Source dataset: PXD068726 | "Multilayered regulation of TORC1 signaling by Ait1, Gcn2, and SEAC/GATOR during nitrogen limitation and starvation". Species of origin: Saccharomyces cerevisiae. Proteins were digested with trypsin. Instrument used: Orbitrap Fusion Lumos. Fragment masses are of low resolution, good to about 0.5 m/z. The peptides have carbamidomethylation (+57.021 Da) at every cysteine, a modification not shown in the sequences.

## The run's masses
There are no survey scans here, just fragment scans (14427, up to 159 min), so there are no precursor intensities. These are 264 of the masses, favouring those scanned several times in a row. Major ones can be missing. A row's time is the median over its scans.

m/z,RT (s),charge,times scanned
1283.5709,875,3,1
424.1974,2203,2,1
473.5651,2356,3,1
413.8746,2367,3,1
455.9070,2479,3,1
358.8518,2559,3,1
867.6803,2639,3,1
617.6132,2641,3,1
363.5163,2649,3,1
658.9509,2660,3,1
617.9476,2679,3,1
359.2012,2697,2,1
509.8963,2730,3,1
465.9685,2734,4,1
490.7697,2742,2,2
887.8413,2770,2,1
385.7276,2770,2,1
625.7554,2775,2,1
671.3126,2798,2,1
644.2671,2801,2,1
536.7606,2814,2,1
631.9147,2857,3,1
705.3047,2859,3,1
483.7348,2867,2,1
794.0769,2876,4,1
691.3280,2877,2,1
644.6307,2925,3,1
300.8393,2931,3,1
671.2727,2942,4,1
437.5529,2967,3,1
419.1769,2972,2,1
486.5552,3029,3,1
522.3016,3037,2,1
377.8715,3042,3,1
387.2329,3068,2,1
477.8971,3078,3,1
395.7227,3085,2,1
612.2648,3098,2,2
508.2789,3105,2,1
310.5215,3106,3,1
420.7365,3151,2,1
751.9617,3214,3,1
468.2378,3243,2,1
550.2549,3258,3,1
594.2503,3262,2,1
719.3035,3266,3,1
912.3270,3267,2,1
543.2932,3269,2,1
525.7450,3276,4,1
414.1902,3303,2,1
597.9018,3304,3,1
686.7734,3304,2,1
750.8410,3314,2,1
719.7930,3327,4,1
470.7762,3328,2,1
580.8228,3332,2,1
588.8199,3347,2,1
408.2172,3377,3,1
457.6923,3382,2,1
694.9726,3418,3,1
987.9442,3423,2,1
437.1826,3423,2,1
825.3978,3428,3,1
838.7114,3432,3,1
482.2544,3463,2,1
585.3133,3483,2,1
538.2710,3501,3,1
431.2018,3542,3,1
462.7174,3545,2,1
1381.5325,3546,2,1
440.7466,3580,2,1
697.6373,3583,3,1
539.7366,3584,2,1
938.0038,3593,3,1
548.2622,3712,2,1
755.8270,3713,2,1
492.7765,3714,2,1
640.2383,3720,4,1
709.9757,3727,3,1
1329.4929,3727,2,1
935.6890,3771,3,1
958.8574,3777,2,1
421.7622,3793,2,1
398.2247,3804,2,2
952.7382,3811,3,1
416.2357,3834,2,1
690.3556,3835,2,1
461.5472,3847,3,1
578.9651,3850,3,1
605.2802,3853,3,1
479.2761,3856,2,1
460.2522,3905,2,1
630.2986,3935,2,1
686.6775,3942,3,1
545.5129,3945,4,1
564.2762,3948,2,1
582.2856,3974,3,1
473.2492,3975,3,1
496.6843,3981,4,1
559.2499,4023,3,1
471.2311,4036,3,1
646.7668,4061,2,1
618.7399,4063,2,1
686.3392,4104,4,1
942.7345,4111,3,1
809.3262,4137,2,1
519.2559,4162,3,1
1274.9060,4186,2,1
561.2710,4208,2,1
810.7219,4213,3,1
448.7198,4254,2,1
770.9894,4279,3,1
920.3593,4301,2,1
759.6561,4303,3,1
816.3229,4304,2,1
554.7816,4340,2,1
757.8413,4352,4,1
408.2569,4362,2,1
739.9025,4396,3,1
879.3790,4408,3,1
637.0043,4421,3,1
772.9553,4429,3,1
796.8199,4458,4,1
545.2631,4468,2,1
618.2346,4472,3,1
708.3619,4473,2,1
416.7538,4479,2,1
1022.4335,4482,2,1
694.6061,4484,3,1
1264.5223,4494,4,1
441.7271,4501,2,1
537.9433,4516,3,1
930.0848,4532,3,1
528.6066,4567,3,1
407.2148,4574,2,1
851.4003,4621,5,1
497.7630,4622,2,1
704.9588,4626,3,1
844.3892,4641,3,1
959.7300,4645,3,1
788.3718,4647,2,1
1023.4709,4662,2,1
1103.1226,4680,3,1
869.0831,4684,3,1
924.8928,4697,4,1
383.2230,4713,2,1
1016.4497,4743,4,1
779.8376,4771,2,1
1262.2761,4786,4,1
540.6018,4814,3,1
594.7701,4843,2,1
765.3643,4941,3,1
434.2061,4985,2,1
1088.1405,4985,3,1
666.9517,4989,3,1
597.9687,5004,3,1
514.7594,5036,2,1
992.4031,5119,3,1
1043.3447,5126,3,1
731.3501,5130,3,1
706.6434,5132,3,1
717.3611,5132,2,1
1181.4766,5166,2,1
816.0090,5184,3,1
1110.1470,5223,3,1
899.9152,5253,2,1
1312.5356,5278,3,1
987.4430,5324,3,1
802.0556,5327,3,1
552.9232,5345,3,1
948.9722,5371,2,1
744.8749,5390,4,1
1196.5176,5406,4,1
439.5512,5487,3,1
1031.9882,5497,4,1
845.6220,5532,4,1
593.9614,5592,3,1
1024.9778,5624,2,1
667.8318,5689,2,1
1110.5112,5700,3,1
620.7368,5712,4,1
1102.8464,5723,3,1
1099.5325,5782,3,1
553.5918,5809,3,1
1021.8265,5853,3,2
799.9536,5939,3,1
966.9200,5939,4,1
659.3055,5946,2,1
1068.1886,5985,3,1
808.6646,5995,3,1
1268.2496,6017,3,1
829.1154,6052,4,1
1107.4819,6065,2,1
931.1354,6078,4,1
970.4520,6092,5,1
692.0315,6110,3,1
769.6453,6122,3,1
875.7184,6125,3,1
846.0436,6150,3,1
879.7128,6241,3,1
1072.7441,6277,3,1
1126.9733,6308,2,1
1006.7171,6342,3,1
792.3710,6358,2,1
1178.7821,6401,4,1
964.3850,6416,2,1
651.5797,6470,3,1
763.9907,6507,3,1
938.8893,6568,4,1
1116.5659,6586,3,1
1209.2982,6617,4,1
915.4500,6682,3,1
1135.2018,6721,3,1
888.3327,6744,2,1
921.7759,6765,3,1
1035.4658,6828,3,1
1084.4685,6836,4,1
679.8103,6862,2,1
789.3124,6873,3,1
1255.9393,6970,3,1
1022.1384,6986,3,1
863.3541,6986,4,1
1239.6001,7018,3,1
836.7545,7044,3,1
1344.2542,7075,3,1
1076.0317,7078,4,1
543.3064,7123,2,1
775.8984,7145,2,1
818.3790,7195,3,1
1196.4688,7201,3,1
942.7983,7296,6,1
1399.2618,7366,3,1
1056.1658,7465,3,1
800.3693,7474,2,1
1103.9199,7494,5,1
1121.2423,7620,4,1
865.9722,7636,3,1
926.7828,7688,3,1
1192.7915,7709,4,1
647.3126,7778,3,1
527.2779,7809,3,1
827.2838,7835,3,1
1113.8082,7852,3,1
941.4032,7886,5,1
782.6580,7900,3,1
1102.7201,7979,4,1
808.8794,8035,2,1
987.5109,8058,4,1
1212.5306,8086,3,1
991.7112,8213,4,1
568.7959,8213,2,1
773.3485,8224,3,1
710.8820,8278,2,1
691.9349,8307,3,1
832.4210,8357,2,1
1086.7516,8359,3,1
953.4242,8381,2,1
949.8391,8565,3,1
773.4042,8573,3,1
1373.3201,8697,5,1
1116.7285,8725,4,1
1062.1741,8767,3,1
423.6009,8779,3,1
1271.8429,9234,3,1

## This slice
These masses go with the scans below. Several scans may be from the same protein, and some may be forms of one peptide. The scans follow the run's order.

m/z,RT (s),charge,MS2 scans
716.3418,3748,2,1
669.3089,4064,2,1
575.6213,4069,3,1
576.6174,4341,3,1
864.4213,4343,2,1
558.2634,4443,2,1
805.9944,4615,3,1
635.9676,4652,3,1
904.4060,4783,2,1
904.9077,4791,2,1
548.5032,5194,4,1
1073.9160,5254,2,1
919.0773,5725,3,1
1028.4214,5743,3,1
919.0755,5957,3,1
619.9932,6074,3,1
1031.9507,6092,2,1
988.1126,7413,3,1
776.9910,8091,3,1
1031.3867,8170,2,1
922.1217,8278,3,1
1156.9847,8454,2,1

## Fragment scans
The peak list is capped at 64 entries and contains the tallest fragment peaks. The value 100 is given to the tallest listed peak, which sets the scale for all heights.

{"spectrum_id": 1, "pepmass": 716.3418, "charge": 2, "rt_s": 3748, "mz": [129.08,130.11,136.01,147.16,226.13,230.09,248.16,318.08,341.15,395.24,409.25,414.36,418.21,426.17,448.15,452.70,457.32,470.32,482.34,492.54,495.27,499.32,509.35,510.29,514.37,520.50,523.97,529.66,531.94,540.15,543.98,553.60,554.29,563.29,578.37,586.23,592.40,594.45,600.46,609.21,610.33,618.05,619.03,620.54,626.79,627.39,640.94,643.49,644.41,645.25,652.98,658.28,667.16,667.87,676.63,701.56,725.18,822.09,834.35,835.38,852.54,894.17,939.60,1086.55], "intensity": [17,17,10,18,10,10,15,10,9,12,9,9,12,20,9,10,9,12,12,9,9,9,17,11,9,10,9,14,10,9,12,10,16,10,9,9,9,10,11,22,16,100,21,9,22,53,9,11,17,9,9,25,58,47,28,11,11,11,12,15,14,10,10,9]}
Peptide matches:
* S[Phospho]RISSNPQSFTK (prob. 65%)
* SRIS[Phospho]SNPQSFTK (prob. 25%)
* SRISS[Phospho]NPQSFTK (prob. 5%)
These differ only in where the modification sits.
Identified fragments (best match):
m/z 667.16: precursor-H3PO4++
m/z 627.39: b6-H3PO4+
m/z 426.17: b4-H3PO4+
m/z 147.16: y1+
m/z 129.08: y1-H2O+
m/z 610.33: y5+
m/z 248.16: y2+
m/z 852.54: b8-H3PO4+
m/z 482.34: y4+
m/z 395.24: y3+
m/z 543.98: b10-H3PO4++
m/z 226.13: b2-H3PO4+
m/z 1086.55: b10-H3PO4+
m/z 409.25: a3+

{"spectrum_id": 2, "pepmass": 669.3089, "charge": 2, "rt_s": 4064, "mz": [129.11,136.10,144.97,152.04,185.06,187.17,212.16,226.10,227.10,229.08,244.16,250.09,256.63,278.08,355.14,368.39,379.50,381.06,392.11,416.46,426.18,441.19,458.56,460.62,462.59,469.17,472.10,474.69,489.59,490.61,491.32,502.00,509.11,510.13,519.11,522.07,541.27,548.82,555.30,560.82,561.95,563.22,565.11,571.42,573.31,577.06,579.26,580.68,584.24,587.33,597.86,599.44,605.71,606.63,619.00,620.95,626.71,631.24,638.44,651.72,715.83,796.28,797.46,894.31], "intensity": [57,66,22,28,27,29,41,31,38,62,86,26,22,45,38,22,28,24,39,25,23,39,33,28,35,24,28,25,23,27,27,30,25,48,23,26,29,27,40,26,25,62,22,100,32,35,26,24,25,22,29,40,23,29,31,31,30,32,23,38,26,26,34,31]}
Peptide matches:
* ATTGLNT[Phospho]PEEPK (prob. 50%)
* AT[Phospho]TGLNTPEEPK (prob. 30%)
* ATT[Phospho]GLNTPEEPK (prob. 10%)
These differ only in where the modification sits.
Identified fragments (best match):
m/z 244.16: y2+
m/z 129.11: y1-H2O+
m/z 599.44: y5+
m/z 226.10: y2-H2O+
m/z 894.31: y7+
m/z 502.00: y4+
m/z 541.27: b6-NH3+
m/z 796.28: y7-H3PO4+
m/z 426.18: b5-H2O+
m/z 144.97: a2+

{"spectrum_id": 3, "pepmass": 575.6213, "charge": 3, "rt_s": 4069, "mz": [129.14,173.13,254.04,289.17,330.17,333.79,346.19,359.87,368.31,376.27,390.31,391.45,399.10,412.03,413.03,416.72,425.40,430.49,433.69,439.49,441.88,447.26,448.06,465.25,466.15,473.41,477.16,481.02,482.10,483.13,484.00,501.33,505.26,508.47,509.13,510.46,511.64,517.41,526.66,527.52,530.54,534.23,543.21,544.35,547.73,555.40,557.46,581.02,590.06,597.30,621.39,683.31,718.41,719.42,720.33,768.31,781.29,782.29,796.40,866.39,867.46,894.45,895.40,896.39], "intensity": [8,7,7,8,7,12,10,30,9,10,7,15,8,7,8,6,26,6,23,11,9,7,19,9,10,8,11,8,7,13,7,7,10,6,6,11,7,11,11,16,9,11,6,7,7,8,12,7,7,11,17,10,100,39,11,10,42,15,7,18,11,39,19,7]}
Peptide matches:
* GGRTAS[Phospho]GNIIPSSTGAAK (prob. 55%)
* GGRT[Phospho]ASGNIIPSSTGAAK (prob. 45%)
These differ only in where the modification sits.
Identified fragments (best match):
m/z 718.41: y8+
m/z 781.29: b8+
m/z 719.42: y8+ isotope
m/z 894.45: b9+
m/z 359.87: y8++
m/z 448.06: b9++
m/z 895.40: b9+ isotope
m/z 621.39: y7+
m/z 782.29: b8+ isotope
m/z 391.45: b8++
m/z 534.23: y6+
m/z 346.19: y4+
m/z 683.31: b8-H3PO4+
m/z 289.17: y3+
m/z 129.14: y1-H2O+
m/z 796.40: b9-H3PO4+
m/z 447.26: y5+
m/z 416.72: y9++

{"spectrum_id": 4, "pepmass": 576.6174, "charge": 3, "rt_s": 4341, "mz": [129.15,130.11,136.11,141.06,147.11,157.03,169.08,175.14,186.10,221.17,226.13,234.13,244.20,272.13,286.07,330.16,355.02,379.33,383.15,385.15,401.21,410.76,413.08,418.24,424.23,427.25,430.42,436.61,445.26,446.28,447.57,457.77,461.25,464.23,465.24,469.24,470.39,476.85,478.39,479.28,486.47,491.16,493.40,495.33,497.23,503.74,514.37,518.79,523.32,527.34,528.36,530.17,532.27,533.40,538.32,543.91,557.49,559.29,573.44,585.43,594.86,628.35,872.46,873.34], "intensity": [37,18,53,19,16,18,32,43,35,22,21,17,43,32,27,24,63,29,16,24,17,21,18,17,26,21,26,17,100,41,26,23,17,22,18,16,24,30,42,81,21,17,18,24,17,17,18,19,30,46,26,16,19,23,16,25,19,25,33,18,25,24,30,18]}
Peptide matches:
* ANSS[Phospho]TTTLDAIKPNSK (prob. 25%)
* ANS[Phospho]STTTLDAIKPNSK (prob. 25%)
* ANSSTT[Phospho]TLDAIKPNSK (prob. 25%)
* ANSST[Phospho]TTLDAIKPNSK (prob. 10%)
These differ only in where the modification sits.
Identified fragments (best match):
m/z 445.26: y4+
m/z 446.28: y4+ isotope
m/z 129.15: y1-H2O+
m/z 186.10: b2+
m/z 573.44: y5+
m/z 169.08: b2-NH3+
m/z 872.46: y8+
m/z 330.16: y3-H2O+
m/z 427.25: y4-H2O+
m/z 486.47: b9++
m/z 873.34: y8+ isotope
m/z 493.40: y9++
m/z 234.13: y2+
m/z 147.11: y1+

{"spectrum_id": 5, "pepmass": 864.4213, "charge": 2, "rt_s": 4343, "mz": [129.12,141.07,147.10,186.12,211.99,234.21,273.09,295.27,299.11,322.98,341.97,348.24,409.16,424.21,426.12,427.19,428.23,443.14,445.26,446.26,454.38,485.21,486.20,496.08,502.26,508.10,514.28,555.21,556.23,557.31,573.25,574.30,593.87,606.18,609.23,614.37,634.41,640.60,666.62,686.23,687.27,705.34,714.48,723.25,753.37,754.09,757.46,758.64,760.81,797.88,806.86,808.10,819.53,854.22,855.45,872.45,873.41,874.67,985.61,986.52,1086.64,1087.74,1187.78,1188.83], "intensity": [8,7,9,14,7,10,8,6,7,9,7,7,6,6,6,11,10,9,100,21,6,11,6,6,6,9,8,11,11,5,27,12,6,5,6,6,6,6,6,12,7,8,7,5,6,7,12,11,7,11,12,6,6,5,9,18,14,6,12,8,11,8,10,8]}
Peptide matches:
* ANSS[Phospho]TTTLDAIKPNSK (prob. 55%)
* ANSST[Phospho]TTLDAIKPNSK (prob. 30%)
* ANSSTT[Phospho]TLDAIKPNSK (prob. 5%)
* ANS[Phospho]STTTLDAIKPNSK (prob. 5%)
These differ only in where the modification sits.
Identified fragments (best match):
m/z 445.26: y4+
m/z 573.25: y5+
m/z 446.26: y4+ isotope
m/z 872.45: y8+
m/z 186.12: b2+
m/z 985.61: y9+
m/z 574.30: y5+ isotope
m/z 757.46: y7+
m/z 427.19: y4-H2O+
m/z 1086.64: y10+
m/z 234.21: y2+
m/z 1187.78: y11+
m/z 443.14: b5-H3PO4+
m/z 147.10: y1+
m/z 273.09: b3+
m/z 1188.83: y11+ isotope
m/z 129.12: y1-H2O+
m/z 986.52: y9+ isotope
m/z 1087.74: y10+ isotope
m/z 348.24: y3+
m/z 614.37: a6+

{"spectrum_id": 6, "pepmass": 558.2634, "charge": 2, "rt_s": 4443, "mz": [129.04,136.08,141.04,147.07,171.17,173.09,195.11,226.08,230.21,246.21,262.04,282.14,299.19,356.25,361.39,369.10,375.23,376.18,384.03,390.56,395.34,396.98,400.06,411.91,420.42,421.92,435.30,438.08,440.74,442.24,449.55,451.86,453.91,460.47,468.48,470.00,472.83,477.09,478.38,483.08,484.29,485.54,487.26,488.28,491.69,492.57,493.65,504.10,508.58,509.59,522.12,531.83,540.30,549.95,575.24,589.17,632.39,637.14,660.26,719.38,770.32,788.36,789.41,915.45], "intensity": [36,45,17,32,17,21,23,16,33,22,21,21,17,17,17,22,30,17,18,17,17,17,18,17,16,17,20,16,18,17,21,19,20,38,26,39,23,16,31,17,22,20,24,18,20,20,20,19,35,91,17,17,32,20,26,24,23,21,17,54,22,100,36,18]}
Peptide matches:
* TQS[Phospho]SGSLLSR (prob. 90%)
* T[Phospho]QSSGSLLSR (prob. 5%)
These differ only in where the modification sits.
Identified fragments (best match):
m/z 788.36: y8-H3PO4+
m/z 509.59: precursor-H3PO4++
m/z 719.38: y7+
m/z 789.41: y8-H3PO4+ isotope
m/z 230.21: b2+
m/z 375.23: y3+
m/z 575.24: y5+
m/z 632.39: y6+
m/z 484.29: b4+
m/z 369.10: a3+
m/z 262.04: y2+
m/z 396.98: b3+
m/z 299.19: b3-H3PO4+

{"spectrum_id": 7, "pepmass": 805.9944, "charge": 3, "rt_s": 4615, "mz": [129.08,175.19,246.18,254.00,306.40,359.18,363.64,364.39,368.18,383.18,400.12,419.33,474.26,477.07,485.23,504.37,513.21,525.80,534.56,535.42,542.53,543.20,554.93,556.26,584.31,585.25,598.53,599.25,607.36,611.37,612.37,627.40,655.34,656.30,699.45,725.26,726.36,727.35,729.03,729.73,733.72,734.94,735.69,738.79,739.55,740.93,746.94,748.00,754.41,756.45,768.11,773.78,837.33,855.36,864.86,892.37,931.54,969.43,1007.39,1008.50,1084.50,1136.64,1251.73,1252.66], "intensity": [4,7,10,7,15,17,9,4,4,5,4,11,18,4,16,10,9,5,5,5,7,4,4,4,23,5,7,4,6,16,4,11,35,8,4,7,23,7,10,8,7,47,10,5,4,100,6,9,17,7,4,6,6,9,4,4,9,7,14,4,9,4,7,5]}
Peptide matches:
* NRELAAVS[Phospho]S[Phospho]DEDNEDHDIAR (prob. 99%)
Identified fragments:
m/z 655.34: b6+
m/z 584.31: b5+
m/z 726.36: y6+
m/z 474.26: y4+
m/z 359.18: y3+
m/z 754.41: b7+
m/z 485.23: a4+ or y8++
m/z 611.37: y5+
m/z 306.40: y5++
m/z 627.40: a6+
m/z 246.18: y2+
m/z 363.64: y6++
m/z 855.36: y7+
m/z 1084.50: y9+
m/z 513.21: b4+
m/z 748.00: b19+++ or y12++
m/z 656.30: b6+ isotope
m/z 727.35: y6+ isotope
m/z 175.19: y1+
m/z 969.43: y8+
m/z 607.36: y10++
m/z 585.25: b5+ isotope
m/z 383.18: b3-NH3+
m/z 400.12: b3+
m/z 612.37: y5+ isotope
m/z 699.45: y12-H3PO4++

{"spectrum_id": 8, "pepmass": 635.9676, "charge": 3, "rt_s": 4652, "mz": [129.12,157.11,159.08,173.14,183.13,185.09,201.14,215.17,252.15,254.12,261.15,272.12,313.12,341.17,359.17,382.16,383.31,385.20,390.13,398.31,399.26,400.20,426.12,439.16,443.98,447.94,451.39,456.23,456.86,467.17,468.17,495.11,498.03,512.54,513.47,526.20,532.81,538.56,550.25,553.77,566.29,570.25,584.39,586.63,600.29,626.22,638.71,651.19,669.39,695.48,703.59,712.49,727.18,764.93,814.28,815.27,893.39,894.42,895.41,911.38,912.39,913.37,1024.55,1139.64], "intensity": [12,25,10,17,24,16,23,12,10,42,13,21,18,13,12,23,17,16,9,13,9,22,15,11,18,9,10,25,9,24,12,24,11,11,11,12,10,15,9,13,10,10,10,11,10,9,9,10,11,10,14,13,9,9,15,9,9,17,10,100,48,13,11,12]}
Peptide matches:
* LSAISS[Phospho]QDLPSNNTHNK (prob. 60%)
* LSAIS[Phospho]SQDLPSNNTHNK (prob. 35%)
These differ only in where the modification sits.
Identified fragments (best match):
m/z 911.38: y8+
m/z 912.39: y8+ isotope
m/z 254.12: b3-H2O+
m/z 456.23: y8++
m/z 201.14: b2+
m/z 272.12: b3+
m/z 894.42: y8-NH3+
m/z 173.14: a2+
m/z 385.20: b4+
m/z 814.28: y7+ or b15-H2O++
m/z 712.49: y13-H3PO4++
m/z 398.31: y3+
m/z 261.15: y2+
m/z 1139.64: y10+
m/z 1024.55: y9+
m/z 498.03: b10-H3PO4++ or b9++
m/z 895.41: y8-NH3+ isotope
m/z 570.25: y10++
m/z 727.18: y6+

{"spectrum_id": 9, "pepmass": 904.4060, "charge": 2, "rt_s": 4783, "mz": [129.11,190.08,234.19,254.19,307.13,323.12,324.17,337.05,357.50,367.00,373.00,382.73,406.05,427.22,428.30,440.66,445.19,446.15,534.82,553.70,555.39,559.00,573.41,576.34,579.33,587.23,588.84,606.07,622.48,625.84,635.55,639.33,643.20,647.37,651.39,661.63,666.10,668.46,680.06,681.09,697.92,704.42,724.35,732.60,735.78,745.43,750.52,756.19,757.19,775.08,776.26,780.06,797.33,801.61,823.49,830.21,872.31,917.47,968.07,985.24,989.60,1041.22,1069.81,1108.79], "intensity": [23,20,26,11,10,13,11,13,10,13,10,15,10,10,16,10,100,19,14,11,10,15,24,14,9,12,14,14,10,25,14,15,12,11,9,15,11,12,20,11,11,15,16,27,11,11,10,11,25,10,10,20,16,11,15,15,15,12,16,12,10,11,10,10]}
Peptide matches:
* ANS[Phospho]S[Phospho]TTTLDAIKPNSK (prob. 20%)
* ANSS[Phospho]T[Phospho]TTLDAIKPNSK (prob. 15%)
* ANSS[Phospho]TTT[Phospho]LDAIKPNSK (prob. 10%)
* ANS[Phospho]STTT[Phospho]LDAIKPNSK (prob. 10%)
These differ only in where the modification sits.
Identified fragments (best match):
m/z 445.19: y4+
m/z 234.19: y2+
m/z 573.41: y5+
m/z 129.11: y1-H2O+
m/z 446.15: y4+ isotope
m/z 872.31: y8+
m/z 668.46: y6-H2O+
m/z 427.22: y4-H2O+

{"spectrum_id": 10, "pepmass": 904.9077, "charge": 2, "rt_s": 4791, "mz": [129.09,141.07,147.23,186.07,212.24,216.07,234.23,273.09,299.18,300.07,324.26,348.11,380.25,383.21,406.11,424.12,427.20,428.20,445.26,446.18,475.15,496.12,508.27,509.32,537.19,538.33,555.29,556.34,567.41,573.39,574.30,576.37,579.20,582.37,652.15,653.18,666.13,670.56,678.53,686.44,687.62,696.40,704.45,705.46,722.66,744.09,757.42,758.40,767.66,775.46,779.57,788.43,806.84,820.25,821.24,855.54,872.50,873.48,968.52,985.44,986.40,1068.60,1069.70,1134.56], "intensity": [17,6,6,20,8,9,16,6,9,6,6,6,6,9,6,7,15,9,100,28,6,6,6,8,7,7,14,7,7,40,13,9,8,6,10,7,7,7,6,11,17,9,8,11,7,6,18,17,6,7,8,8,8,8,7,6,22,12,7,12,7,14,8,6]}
Peptide matches:
* ANSS[Phospho]T[Phospho]TTLDAIKPNSK with an M+1 precursor (prob. 20%)
* ANSS[Phospho]TTT[Phospho]LDAIKPNSK with an M+1 precursor (prob. 20%)
* ANSS[Phospho]TT[Phospho]TLDAIKPNSK with an M+1 precursor (prob. 15%)
* ANSST[Phospho]T[Phospho]TLDAIKPNSK with an M+1 precursor (prob. 10%)
These differ only in where the modification sits.
Identified fragments (best match):
m/z 445.26: y4+
m/z 573.39: y5+
m/z 446.18: y4+ isotope
m/z 872.50: y8+
m/z 186.07: b2+
m/z 757.42: y7+
m/z 129.09: y1-H2O+
m/z 234.23: y2+
m/z 427.20: y4-H2O+
m/z 1068.60: y10-H2O+
m/z 555.29: y5-H2O+
m/z 574.30: y5+ isotope
m/z 873.48: y8+ isotope
m/z 985.44: y9+
m/z 686.44: y6+
m/z 216.07: y2-H2O+
m/z 968.52: y9-NH3+
m/z 986.40: y9+ isotope
m/z 348.11: y3+
m/z 147.23: y1+
m/z 855.54: y8-NH3+
m/z 273.09: b3+

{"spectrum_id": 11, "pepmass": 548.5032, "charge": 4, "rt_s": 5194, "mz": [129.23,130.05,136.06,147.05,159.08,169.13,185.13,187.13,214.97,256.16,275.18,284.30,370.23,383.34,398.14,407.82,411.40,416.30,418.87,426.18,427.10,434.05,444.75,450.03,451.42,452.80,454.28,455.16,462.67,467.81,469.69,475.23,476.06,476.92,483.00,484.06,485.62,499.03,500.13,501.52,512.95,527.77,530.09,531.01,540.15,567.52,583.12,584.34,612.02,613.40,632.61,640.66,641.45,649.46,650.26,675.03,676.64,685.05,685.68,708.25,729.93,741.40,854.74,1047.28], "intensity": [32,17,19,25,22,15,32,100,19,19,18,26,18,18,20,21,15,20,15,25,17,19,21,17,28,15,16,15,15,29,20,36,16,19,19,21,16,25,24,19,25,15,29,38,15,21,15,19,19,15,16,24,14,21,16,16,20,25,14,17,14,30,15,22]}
Peptide matches:
* DVNPWLANES[Phospho]DEEHTVKK (prob. 75%)
* DVNPWLANESDEEHT[Phospho]VKK (prob. 25%)
These differ only in where the modification sits.
Identified fragments (best match):
m/z 187.13: a2+
m/z 475.23: y4+
m/z 741.40: y6+
m/z 426.18: b4+
m/z 147.05: y1+
m/z 159.08: imm. W
m/z 649.46: y11-H3PO4++
m/z 214.97: b2+
m/z 275.18: y2+

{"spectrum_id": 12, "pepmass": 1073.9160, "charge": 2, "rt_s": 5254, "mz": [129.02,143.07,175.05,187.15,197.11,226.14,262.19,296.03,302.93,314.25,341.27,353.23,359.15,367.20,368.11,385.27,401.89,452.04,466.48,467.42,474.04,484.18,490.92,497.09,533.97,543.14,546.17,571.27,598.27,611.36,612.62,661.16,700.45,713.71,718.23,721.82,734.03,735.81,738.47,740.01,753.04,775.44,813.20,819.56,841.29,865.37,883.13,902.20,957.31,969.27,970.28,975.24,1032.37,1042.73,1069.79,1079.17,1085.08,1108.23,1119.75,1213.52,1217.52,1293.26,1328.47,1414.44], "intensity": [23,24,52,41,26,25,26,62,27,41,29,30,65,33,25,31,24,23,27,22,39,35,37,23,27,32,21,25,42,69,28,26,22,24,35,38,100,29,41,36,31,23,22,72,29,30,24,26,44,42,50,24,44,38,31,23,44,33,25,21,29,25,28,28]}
Peptide matches:
* ELAAVS[Phospho]S[Phospho]DEDNEDHDIAR with an M+1 precursor (prob. 99%)
Identified fragments:
m/z 611.36: y5+
m/z 359.15: y3+
m/z 296.03: b3-H2O+
m/z 175.05: y1+
m/z 969.27: y8+
m/z 314.25: b3+
m/z 474.04: y4+
m/z 484.18: b5+
m/z 367.20: b4-H2O+
m/z 543.14: y9++
m/z 385.27: b4+
m/z 341.27: y3-H2O+
m/z 1328.47: y11+
m/z 1079.17: b10-H3PO4+
m/z 1213.52: y10+

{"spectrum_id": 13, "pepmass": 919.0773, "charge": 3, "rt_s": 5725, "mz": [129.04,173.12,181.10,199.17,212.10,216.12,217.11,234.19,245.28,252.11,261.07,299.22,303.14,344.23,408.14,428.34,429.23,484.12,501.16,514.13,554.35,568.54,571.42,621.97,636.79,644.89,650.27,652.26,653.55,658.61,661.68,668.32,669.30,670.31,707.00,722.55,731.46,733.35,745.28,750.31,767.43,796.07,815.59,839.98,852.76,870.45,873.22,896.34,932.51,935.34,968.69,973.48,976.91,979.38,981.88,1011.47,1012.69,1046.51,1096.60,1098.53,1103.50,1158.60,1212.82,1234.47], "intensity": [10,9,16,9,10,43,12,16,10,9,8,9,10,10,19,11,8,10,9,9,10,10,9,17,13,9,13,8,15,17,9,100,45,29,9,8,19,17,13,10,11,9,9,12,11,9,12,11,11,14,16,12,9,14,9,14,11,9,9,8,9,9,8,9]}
Peptide matches:
* SQSQTYDSISHTQNS[Phospho]PFVPYSSSK (prob. 40%)
* SQSQTYDSISHT[Phospho]QNSPFVPYSSSK (prob. 25%)
* SQSQTYDSIS[Phospho]HTQNSPFVPYSSSK (prob. 20%)
* SQSQTYDS[Phospho]ISHTQNSPFVPYSSSK (prob. 10%)
These differ only in where the modification sits.
Identified fragments (best match):
m/z 668.32: y6+
m/z 669.30: y6+ isotope
m/z 216.12: b2+
m/z 408.14: y4+
m/z 234.19: y2+
m/z 1011.47: y9+
m/z 973.48: y17++
m/z 767.43: y7+
m/z 303.14: b3+
m/z 571.42: y5+
m/z 1234.47: b11+
m/z 1212.82: b22-H3PO4++

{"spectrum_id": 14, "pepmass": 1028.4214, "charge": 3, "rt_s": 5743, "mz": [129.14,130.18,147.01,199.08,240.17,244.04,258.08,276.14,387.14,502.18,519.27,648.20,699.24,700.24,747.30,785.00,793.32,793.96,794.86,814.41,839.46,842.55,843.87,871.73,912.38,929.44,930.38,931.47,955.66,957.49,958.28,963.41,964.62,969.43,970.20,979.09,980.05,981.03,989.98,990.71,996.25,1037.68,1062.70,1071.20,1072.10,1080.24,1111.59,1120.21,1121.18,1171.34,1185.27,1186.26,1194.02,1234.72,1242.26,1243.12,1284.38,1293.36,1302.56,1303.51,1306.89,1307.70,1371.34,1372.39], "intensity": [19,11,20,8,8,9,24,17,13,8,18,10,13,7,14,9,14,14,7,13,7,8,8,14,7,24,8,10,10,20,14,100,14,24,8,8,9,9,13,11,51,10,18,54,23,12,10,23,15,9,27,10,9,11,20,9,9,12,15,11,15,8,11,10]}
Peptide matches:
* MLDRNS[Phospho]DDEEDGRVQTLS[Phospho]DVENEEK (prob. 70%)
* MLDRNS[Phospho]DDEEDGRVQT[Phospho]LSDVENEEK (prob. 25%)
These differ only in where the modification sits.
Identified fragments (best match):
m/z 996.25: precursor-H3PO4+++
m/z 258.08: y2-H2O+
m/z 929.44: b8-H3PO4+
m/z 1120.21: b19-H3PO4++
m/z 147.01: y1+
m/z 129.14: y1-H2O+
m/z 1062.70: b18-H3PO4++
m/z 519.27: y4+
m/z 276.14: y2+
m/z 1302.56: b11-H3PO4+
m/z 747.30: y6+
m/z 793.32: y14-H3PO4++
m/z 387.14: y3-H2O+
m/z 699.24: b6-H3PO4+
m/z 1371.34: y11+ or y23-H3PO4++
m/z 1303.51: b11-H3PO4+ isotope
m/z 648.20: y5+
m/z 1037.68: y18-H3PO4++
m/z 931.47: y8-H3PO4+
m/z 1111.59: b18++
m/z 980.05: y17-H3PO4++ or b24+++
m/z 1284.38: y21++
m/z 502.18: y4-NH3+
m/z 842.55: y14++
m/z 930.38: b8-H3PO4+ isotope
m/z 700.24: b6-H3PO4+ isotope
m/z 912.38: b7+

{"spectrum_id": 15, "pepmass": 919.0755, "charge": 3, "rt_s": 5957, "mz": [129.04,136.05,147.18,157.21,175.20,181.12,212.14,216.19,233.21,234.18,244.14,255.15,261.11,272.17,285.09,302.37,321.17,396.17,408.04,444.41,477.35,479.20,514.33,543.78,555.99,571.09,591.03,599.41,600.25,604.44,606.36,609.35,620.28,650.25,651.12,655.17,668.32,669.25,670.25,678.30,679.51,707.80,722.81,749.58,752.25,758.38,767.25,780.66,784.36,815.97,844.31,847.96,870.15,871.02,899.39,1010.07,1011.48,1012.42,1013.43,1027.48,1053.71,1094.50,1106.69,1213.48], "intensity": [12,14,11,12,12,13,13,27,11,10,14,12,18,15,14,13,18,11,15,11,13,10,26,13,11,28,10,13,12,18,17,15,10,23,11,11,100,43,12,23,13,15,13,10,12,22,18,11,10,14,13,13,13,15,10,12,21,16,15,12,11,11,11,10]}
Peptide matches:
* SQSQTYDSISHTQNS[Phospho]PFVPYSSSK (prob. 75%)
* SQSQTYDSISHT[Phospho]QNSPFVPYSSSK (prob. 5%)
These differ only in where the modification sits.
Identified fragments (best match):
m/z 668.32: y6+
m/z 669.25: y6+ isotope
m/z 571.09: y5+
m/z 650.25: y6-H2O+
m/z 678.30: b6-NH3+
m/z 1011.48: y9+
m/z 767.25: y7+
m/z 321.17: y3+
m/z 1012.42: y9+ isotope
m/z 408.04: y4+
m/z 285.09: b3-H2O+
m/z 136.05: imm. Y
m/z 129.04: y1-H2O+
m/z 651.12: y6-H2O+ isotope
m/z 147.18: y1+

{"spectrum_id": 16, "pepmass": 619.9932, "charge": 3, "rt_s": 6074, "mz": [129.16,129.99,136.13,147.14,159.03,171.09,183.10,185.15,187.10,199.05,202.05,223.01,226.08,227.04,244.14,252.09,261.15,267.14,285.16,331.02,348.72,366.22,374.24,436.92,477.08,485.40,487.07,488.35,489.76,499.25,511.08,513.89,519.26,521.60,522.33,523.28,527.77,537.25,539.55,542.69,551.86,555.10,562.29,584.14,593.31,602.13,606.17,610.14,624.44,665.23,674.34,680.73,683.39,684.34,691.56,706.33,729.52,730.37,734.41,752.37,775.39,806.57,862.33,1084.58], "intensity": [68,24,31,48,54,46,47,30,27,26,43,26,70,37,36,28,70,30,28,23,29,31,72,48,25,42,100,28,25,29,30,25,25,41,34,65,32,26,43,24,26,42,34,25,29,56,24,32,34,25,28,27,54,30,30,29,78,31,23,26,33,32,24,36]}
Peptide matches:
* NSTPLSSHLAS[Phospho]PVILNK (prob. 98%)
Identified fragments:
m/z 374.24: y3+
m/z 261.15: y2+
m/z 683.39: y6+
m/z 147.14: y1+
m/z 202.05: b2+
m/z 539.55: b11-H3PO4++
m/z 244.14: y4++ or y2-NH3+
m/z 624.44: y12-H3PO4++
m/z 684.34: y6+ isotope
m/z 285.16: b3-H2O+
m/z 537.25: y10-H3PO4++
m/z 752.37: y7-H3PO4+
m/z 519.26: y14+++

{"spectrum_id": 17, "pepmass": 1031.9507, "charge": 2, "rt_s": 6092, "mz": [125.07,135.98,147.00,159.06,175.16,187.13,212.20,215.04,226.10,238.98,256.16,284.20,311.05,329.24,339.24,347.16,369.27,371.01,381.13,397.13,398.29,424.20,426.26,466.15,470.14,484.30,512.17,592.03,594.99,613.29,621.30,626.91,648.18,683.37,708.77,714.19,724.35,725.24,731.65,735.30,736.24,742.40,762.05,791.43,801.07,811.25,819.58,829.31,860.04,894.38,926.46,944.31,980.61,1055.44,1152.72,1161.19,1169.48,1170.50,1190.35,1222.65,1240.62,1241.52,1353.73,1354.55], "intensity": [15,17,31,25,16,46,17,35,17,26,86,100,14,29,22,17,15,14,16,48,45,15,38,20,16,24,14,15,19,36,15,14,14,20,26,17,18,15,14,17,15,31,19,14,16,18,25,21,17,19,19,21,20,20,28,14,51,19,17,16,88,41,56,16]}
Peptide matches:
* DVNPWLANES[Phospho]DEEHTVK (prob. 99%)
Identified fragments:
m/z 1240.62: y11-H3PO4+
m/z 1353.73: y12-H3PO4+
m/z 1169.48: y10-H3PO4+
m/z 187.13: a2+
m/z 1241.52: y11-H3PO4+ isotope
m/z 426.26: b4+
m/z 613.29: y5+
m/z 215.04: b2+
m/z 147.00: y1+
m/z 742.40: y6+
m/z 329.24: b3+ or y3-H2O+
m/z 819.58: y13++
m/z 159.06: imm. W
m/z 484.30: y4+
m/z 1055.44: y9-H3PO4+
m/z 926.46: y8-H3PO4+
m/z 1170.50: y10-H3PO4+ isotope
m/z 724.35: y6-H2O+
m/z 347.16: y3+
m/z 1354.55: y12-H3PO4+ isotope
m/z 311.05: b3-H2O+

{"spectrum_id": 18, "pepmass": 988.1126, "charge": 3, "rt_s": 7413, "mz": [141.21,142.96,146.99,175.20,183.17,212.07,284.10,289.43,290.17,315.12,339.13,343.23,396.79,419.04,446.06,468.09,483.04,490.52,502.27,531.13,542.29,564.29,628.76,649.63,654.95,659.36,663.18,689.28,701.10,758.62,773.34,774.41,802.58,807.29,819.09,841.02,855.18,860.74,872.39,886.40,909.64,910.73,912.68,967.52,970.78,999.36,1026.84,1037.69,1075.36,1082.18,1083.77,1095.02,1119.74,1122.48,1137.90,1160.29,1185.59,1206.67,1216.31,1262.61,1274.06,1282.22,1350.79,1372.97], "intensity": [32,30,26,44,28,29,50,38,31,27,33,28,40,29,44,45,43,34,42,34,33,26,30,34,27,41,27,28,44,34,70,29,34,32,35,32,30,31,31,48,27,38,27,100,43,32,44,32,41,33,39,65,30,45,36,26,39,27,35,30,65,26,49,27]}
Peptide matches:
* STLDEVFGRETVDDDS[Phospho]ETLNQLQDR (prob. 25%)
* S[Phospho]TLDEVFGRETVDDDSETLNQLQDR (prob. 20%)
* STLDEVFGRETVDDDSET[Phospho]LNQLQDR (prob. 20%)
* ST[Phospho]LDEVFGRETVDDDSETLNQLQDR (prob. 15%)
These differ only in where the modification sits.
Identified fragments (best match):
m/z 773.34: y6+
m/z 886.40: y7+
m/z 175.20: y1+
m/z 659.36: y5+
m/z 1185.59: y10-H3PO4+
m/z 1216.31: b21++
m/z 531.13: y4+
m/z 290.17: y2+
m/z 774.41: y6+ isotope
m/z 1282.22: y22-H3PO4++
m/z 1160.29: y20-H3PO4++

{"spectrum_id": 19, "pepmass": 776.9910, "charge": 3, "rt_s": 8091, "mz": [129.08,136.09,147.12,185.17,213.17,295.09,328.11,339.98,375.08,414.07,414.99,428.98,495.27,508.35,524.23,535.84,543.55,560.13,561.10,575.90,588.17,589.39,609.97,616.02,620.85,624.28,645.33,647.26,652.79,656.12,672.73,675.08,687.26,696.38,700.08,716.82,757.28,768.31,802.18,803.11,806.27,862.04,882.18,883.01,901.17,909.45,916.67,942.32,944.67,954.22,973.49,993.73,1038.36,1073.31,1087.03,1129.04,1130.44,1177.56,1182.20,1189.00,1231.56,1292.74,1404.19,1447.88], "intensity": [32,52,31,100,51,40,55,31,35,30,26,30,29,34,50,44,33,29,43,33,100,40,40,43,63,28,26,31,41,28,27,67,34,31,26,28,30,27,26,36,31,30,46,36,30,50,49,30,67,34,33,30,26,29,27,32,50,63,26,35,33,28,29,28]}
Peptide matches:
* IVDPYGGS[Phospho]DDEQGDNVFM[Oxidation]FK (prob. 80%)
* IVDPY[Phospho]GGSDDEQGDNVFM[Oxidation]FK (prob. 15%)
These differ only in where the modification sits.
Identified fragments (best match):
m/z 588.17: y4+ or b5+
m/z 185.17: a2+
m/z 944.67: b17++
m/z 328.11: b3+
m/z 136.09: imm. Y
m/z 213.17: b2+
m/z 1130.44: b11-H3PO4+
m/z 616.02: y10++
m/z 687.26: y5+
m/z 973.49: y8+
m/z 129.08: y1-H2O+
m/z 147.12: y1+
m/z 560.13: a5+
m/z 645.33: b6+

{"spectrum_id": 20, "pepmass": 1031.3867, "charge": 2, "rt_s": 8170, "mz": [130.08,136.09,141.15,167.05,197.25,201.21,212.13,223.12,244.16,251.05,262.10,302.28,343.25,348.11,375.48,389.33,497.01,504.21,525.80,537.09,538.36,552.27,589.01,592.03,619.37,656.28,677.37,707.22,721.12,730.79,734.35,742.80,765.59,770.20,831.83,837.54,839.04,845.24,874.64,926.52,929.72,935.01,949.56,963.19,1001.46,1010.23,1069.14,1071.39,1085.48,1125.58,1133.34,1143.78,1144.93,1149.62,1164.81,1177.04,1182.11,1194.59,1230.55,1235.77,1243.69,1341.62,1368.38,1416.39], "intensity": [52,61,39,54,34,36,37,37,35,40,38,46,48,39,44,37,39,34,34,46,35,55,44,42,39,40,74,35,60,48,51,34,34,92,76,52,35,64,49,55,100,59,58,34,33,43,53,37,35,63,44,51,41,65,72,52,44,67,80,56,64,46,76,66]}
Peptide matches:
* ASADDYFS[Phospho]DFEDDELDK (prob. 65%)
* AS[Phospho]ADDYFSDFEDDELDK (prob. 25%)
* ASADDY[Phospho]FSDFEDDELDK (prob. 5%)
These differ only in where the modification sits.
Identified fragments (best match):
m/z 770.20: b7+
m/z 1230.55: b11-H3PO4+
m/z 1194.59: y10-H3PO4+
m/z 1125.58: y9+
m/z 136.09: imm. Y
m/z 734.35: y6+
m/z 1341.62: y11-H3PO4+
m/z 1010.23: y8+
m/z 141.15: b2-H2O+
m/z 619.37: y5+
m/z 262.10: y2+
m/z 212.13: b3-H2O+
m/z 504.21: y4+

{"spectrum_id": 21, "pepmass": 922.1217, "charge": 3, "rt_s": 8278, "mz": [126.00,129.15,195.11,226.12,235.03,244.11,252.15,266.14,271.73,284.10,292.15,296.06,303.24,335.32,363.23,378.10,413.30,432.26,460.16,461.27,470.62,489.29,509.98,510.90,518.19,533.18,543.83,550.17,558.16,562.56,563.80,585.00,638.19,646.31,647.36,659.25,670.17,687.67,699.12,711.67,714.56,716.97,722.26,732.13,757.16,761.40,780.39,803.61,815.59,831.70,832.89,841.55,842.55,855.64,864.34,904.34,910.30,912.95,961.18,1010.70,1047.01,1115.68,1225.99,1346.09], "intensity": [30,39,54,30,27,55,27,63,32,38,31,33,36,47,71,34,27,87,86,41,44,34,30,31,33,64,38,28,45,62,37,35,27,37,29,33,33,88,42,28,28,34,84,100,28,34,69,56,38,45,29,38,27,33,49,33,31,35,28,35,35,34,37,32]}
Peptide matches:
* STINESLPPPPAPPTFFS[Phospho]PTSSGNIK with an M+1 precursor (prob. 75%)
Identified fragments:
m/z 732.13: y13++
m/z 780.39: y14++
m/z 803.61: y8+
m/z 864.34: y16++
m/z 129.15: y1-H2O+
m/z 912.95: y17++
m/z 518.19: y5+
m/z 961.18: y19-H3PO4++ or y18++
m/z 413.30: y4-H2O+

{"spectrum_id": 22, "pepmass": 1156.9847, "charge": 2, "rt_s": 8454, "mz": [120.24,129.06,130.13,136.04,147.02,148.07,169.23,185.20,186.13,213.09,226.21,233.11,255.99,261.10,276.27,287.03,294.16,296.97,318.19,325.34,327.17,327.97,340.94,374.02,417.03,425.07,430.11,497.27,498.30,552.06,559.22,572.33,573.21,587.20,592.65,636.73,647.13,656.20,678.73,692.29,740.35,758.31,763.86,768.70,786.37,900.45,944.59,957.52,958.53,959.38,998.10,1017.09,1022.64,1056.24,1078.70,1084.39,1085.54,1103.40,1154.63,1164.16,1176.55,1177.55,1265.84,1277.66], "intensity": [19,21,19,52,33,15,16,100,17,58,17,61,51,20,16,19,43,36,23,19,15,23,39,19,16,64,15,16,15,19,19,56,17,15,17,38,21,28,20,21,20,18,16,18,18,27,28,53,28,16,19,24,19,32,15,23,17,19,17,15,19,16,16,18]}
Peptide matches:
* IVDPYGGS[Phospho]DDEQGDNVFMFK (prob. 65%)
* IVDPY[Phospho]GGSDDEQGDNVFMFK (prob. 25%)
These differ only in where the modification sits.
Identified fragments (best match):
m/z 185.20: a2+
m/z 425.07: y3+ or b4+
m/z 213.09: b2+
m/z 572.33: y4+
m/z 957.52: y8+
m/z 136.04: imm. Y
m/z 294.16: y2+
m/z 147.02: y1+
m/z 958.53: y8+ isotope
m/z 900.45: y7+
m/z 327.97: b3+
m/z 129.06: y1-H2O+
m/z 120.24: imm. F
m/z 573.21: y4+ isotope

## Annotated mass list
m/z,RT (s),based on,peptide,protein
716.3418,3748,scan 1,S[Phospho]RISSNPQSFTK (site uncertain),YCK3
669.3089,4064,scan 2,ATTGLNT[Phospho]PEEPK (site uncertain),DUF1
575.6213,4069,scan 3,GGRTAS[Phospho]GNIIPSSTGAAK (site uncertain),TDH3 (or a close relative)
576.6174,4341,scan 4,ANSS[Phospho]TTTLDAIKPNSK (site uncertain),YHR097C
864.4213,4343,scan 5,ANSS[Phospho]TTTLDAIKPNSK (site uncertain),YHR097C
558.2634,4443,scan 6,TQS[Phospho]SGSLLSR (site uncertain),DUF1
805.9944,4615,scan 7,NRELAAVS[Phospho]S[Phospho]DEDNEDHDIAR,UTP14
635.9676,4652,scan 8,LSAISS[Phospho]QDLPSNNTHNK (site uncertain),DUF1
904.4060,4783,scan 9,ANS[Phospho]S[Phospho]TTTLDAIKPNSK (only a guess),"YHR097C, if the peptide is right"
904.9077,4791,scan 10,ANSS[Phospho]T[Phospho]TTLDAIKPNSK with an M+1 precursor (only a guess),"YHR097C, if the peptide is right"
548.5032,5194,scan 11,DVNPWLANES[Phospho]DEEHTVKK (site uncertain),UTP14
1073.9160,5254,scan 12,ELAAVS[Phospho]S[Phospho]DEDNEDHDIAR with an M+1 precursor,UTP14
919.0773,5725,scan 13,SQSQTYDSISHTQNS[Phospho]PFVPYSSSK (site uncertain),YCK3
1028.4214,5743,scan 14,MLDRNS[Phospho]DDEEDGRVQTLS[Phospho]DVENEEK (site uncertain),UTP14
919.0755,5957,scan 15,SQSQTYDSISHTQNS[Phospho]PFVPYSSSK (uncertain),"YCK3, if the peptide is right"
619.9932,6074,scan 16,NSTPLSSHLAS[Phospho]PVILNK,BEM3
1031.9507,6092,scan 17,DVNPWLANES[Phospho]DEEHTVK,UTP14
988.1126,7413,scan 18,STLDEVFGRETVDDDS[Phospho]ETLNQLQDR (only a guess),"YHR097C, if the peptide is right"
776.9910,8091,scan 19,IVDPYGGS[Phospho]DDEQGDNVFM[Oxidation]FK (site uncertain),UTP14
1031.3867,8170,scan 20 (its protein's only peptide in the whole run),ASADDYFS[Phospho]DFEDDELDK (site uncertain),MPH1 (rests on one peptide)
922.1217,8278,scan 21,STINESLPPPPAPPTFFS[Phospho]PTSSGNIK with an M+1 precursor (uncertain),"BEM3, if the peptide is right"
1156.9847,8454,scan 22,IVDPYGGS[Phospho]DDEQGDNVFMFK (site uncertain),UTP14

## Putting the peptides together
- Scans 1 and 13: 2 peptides of Casein kinase I homolog 3 (YCK3, P39962). These scans cover residues 400-411 and 439-462 of its 524 residues. Scan 15 may belong here too.
- Scans 2, 6 and 8: 3 peptides of DUB-associated factor 1 (DUF1, Q99247). These scans cover residues 666-675, 687-698 and 744-760 of its 1116 residues.
- Scans 7, 11, 12, 14, 17, 19 and 22: 6 peptides of U3 small nucleolar RNA-associated protein 14 (UTP14, Q04500). These scans cover residues 416-435, 483-507, 659-676 and 731-750 of its 899 residues.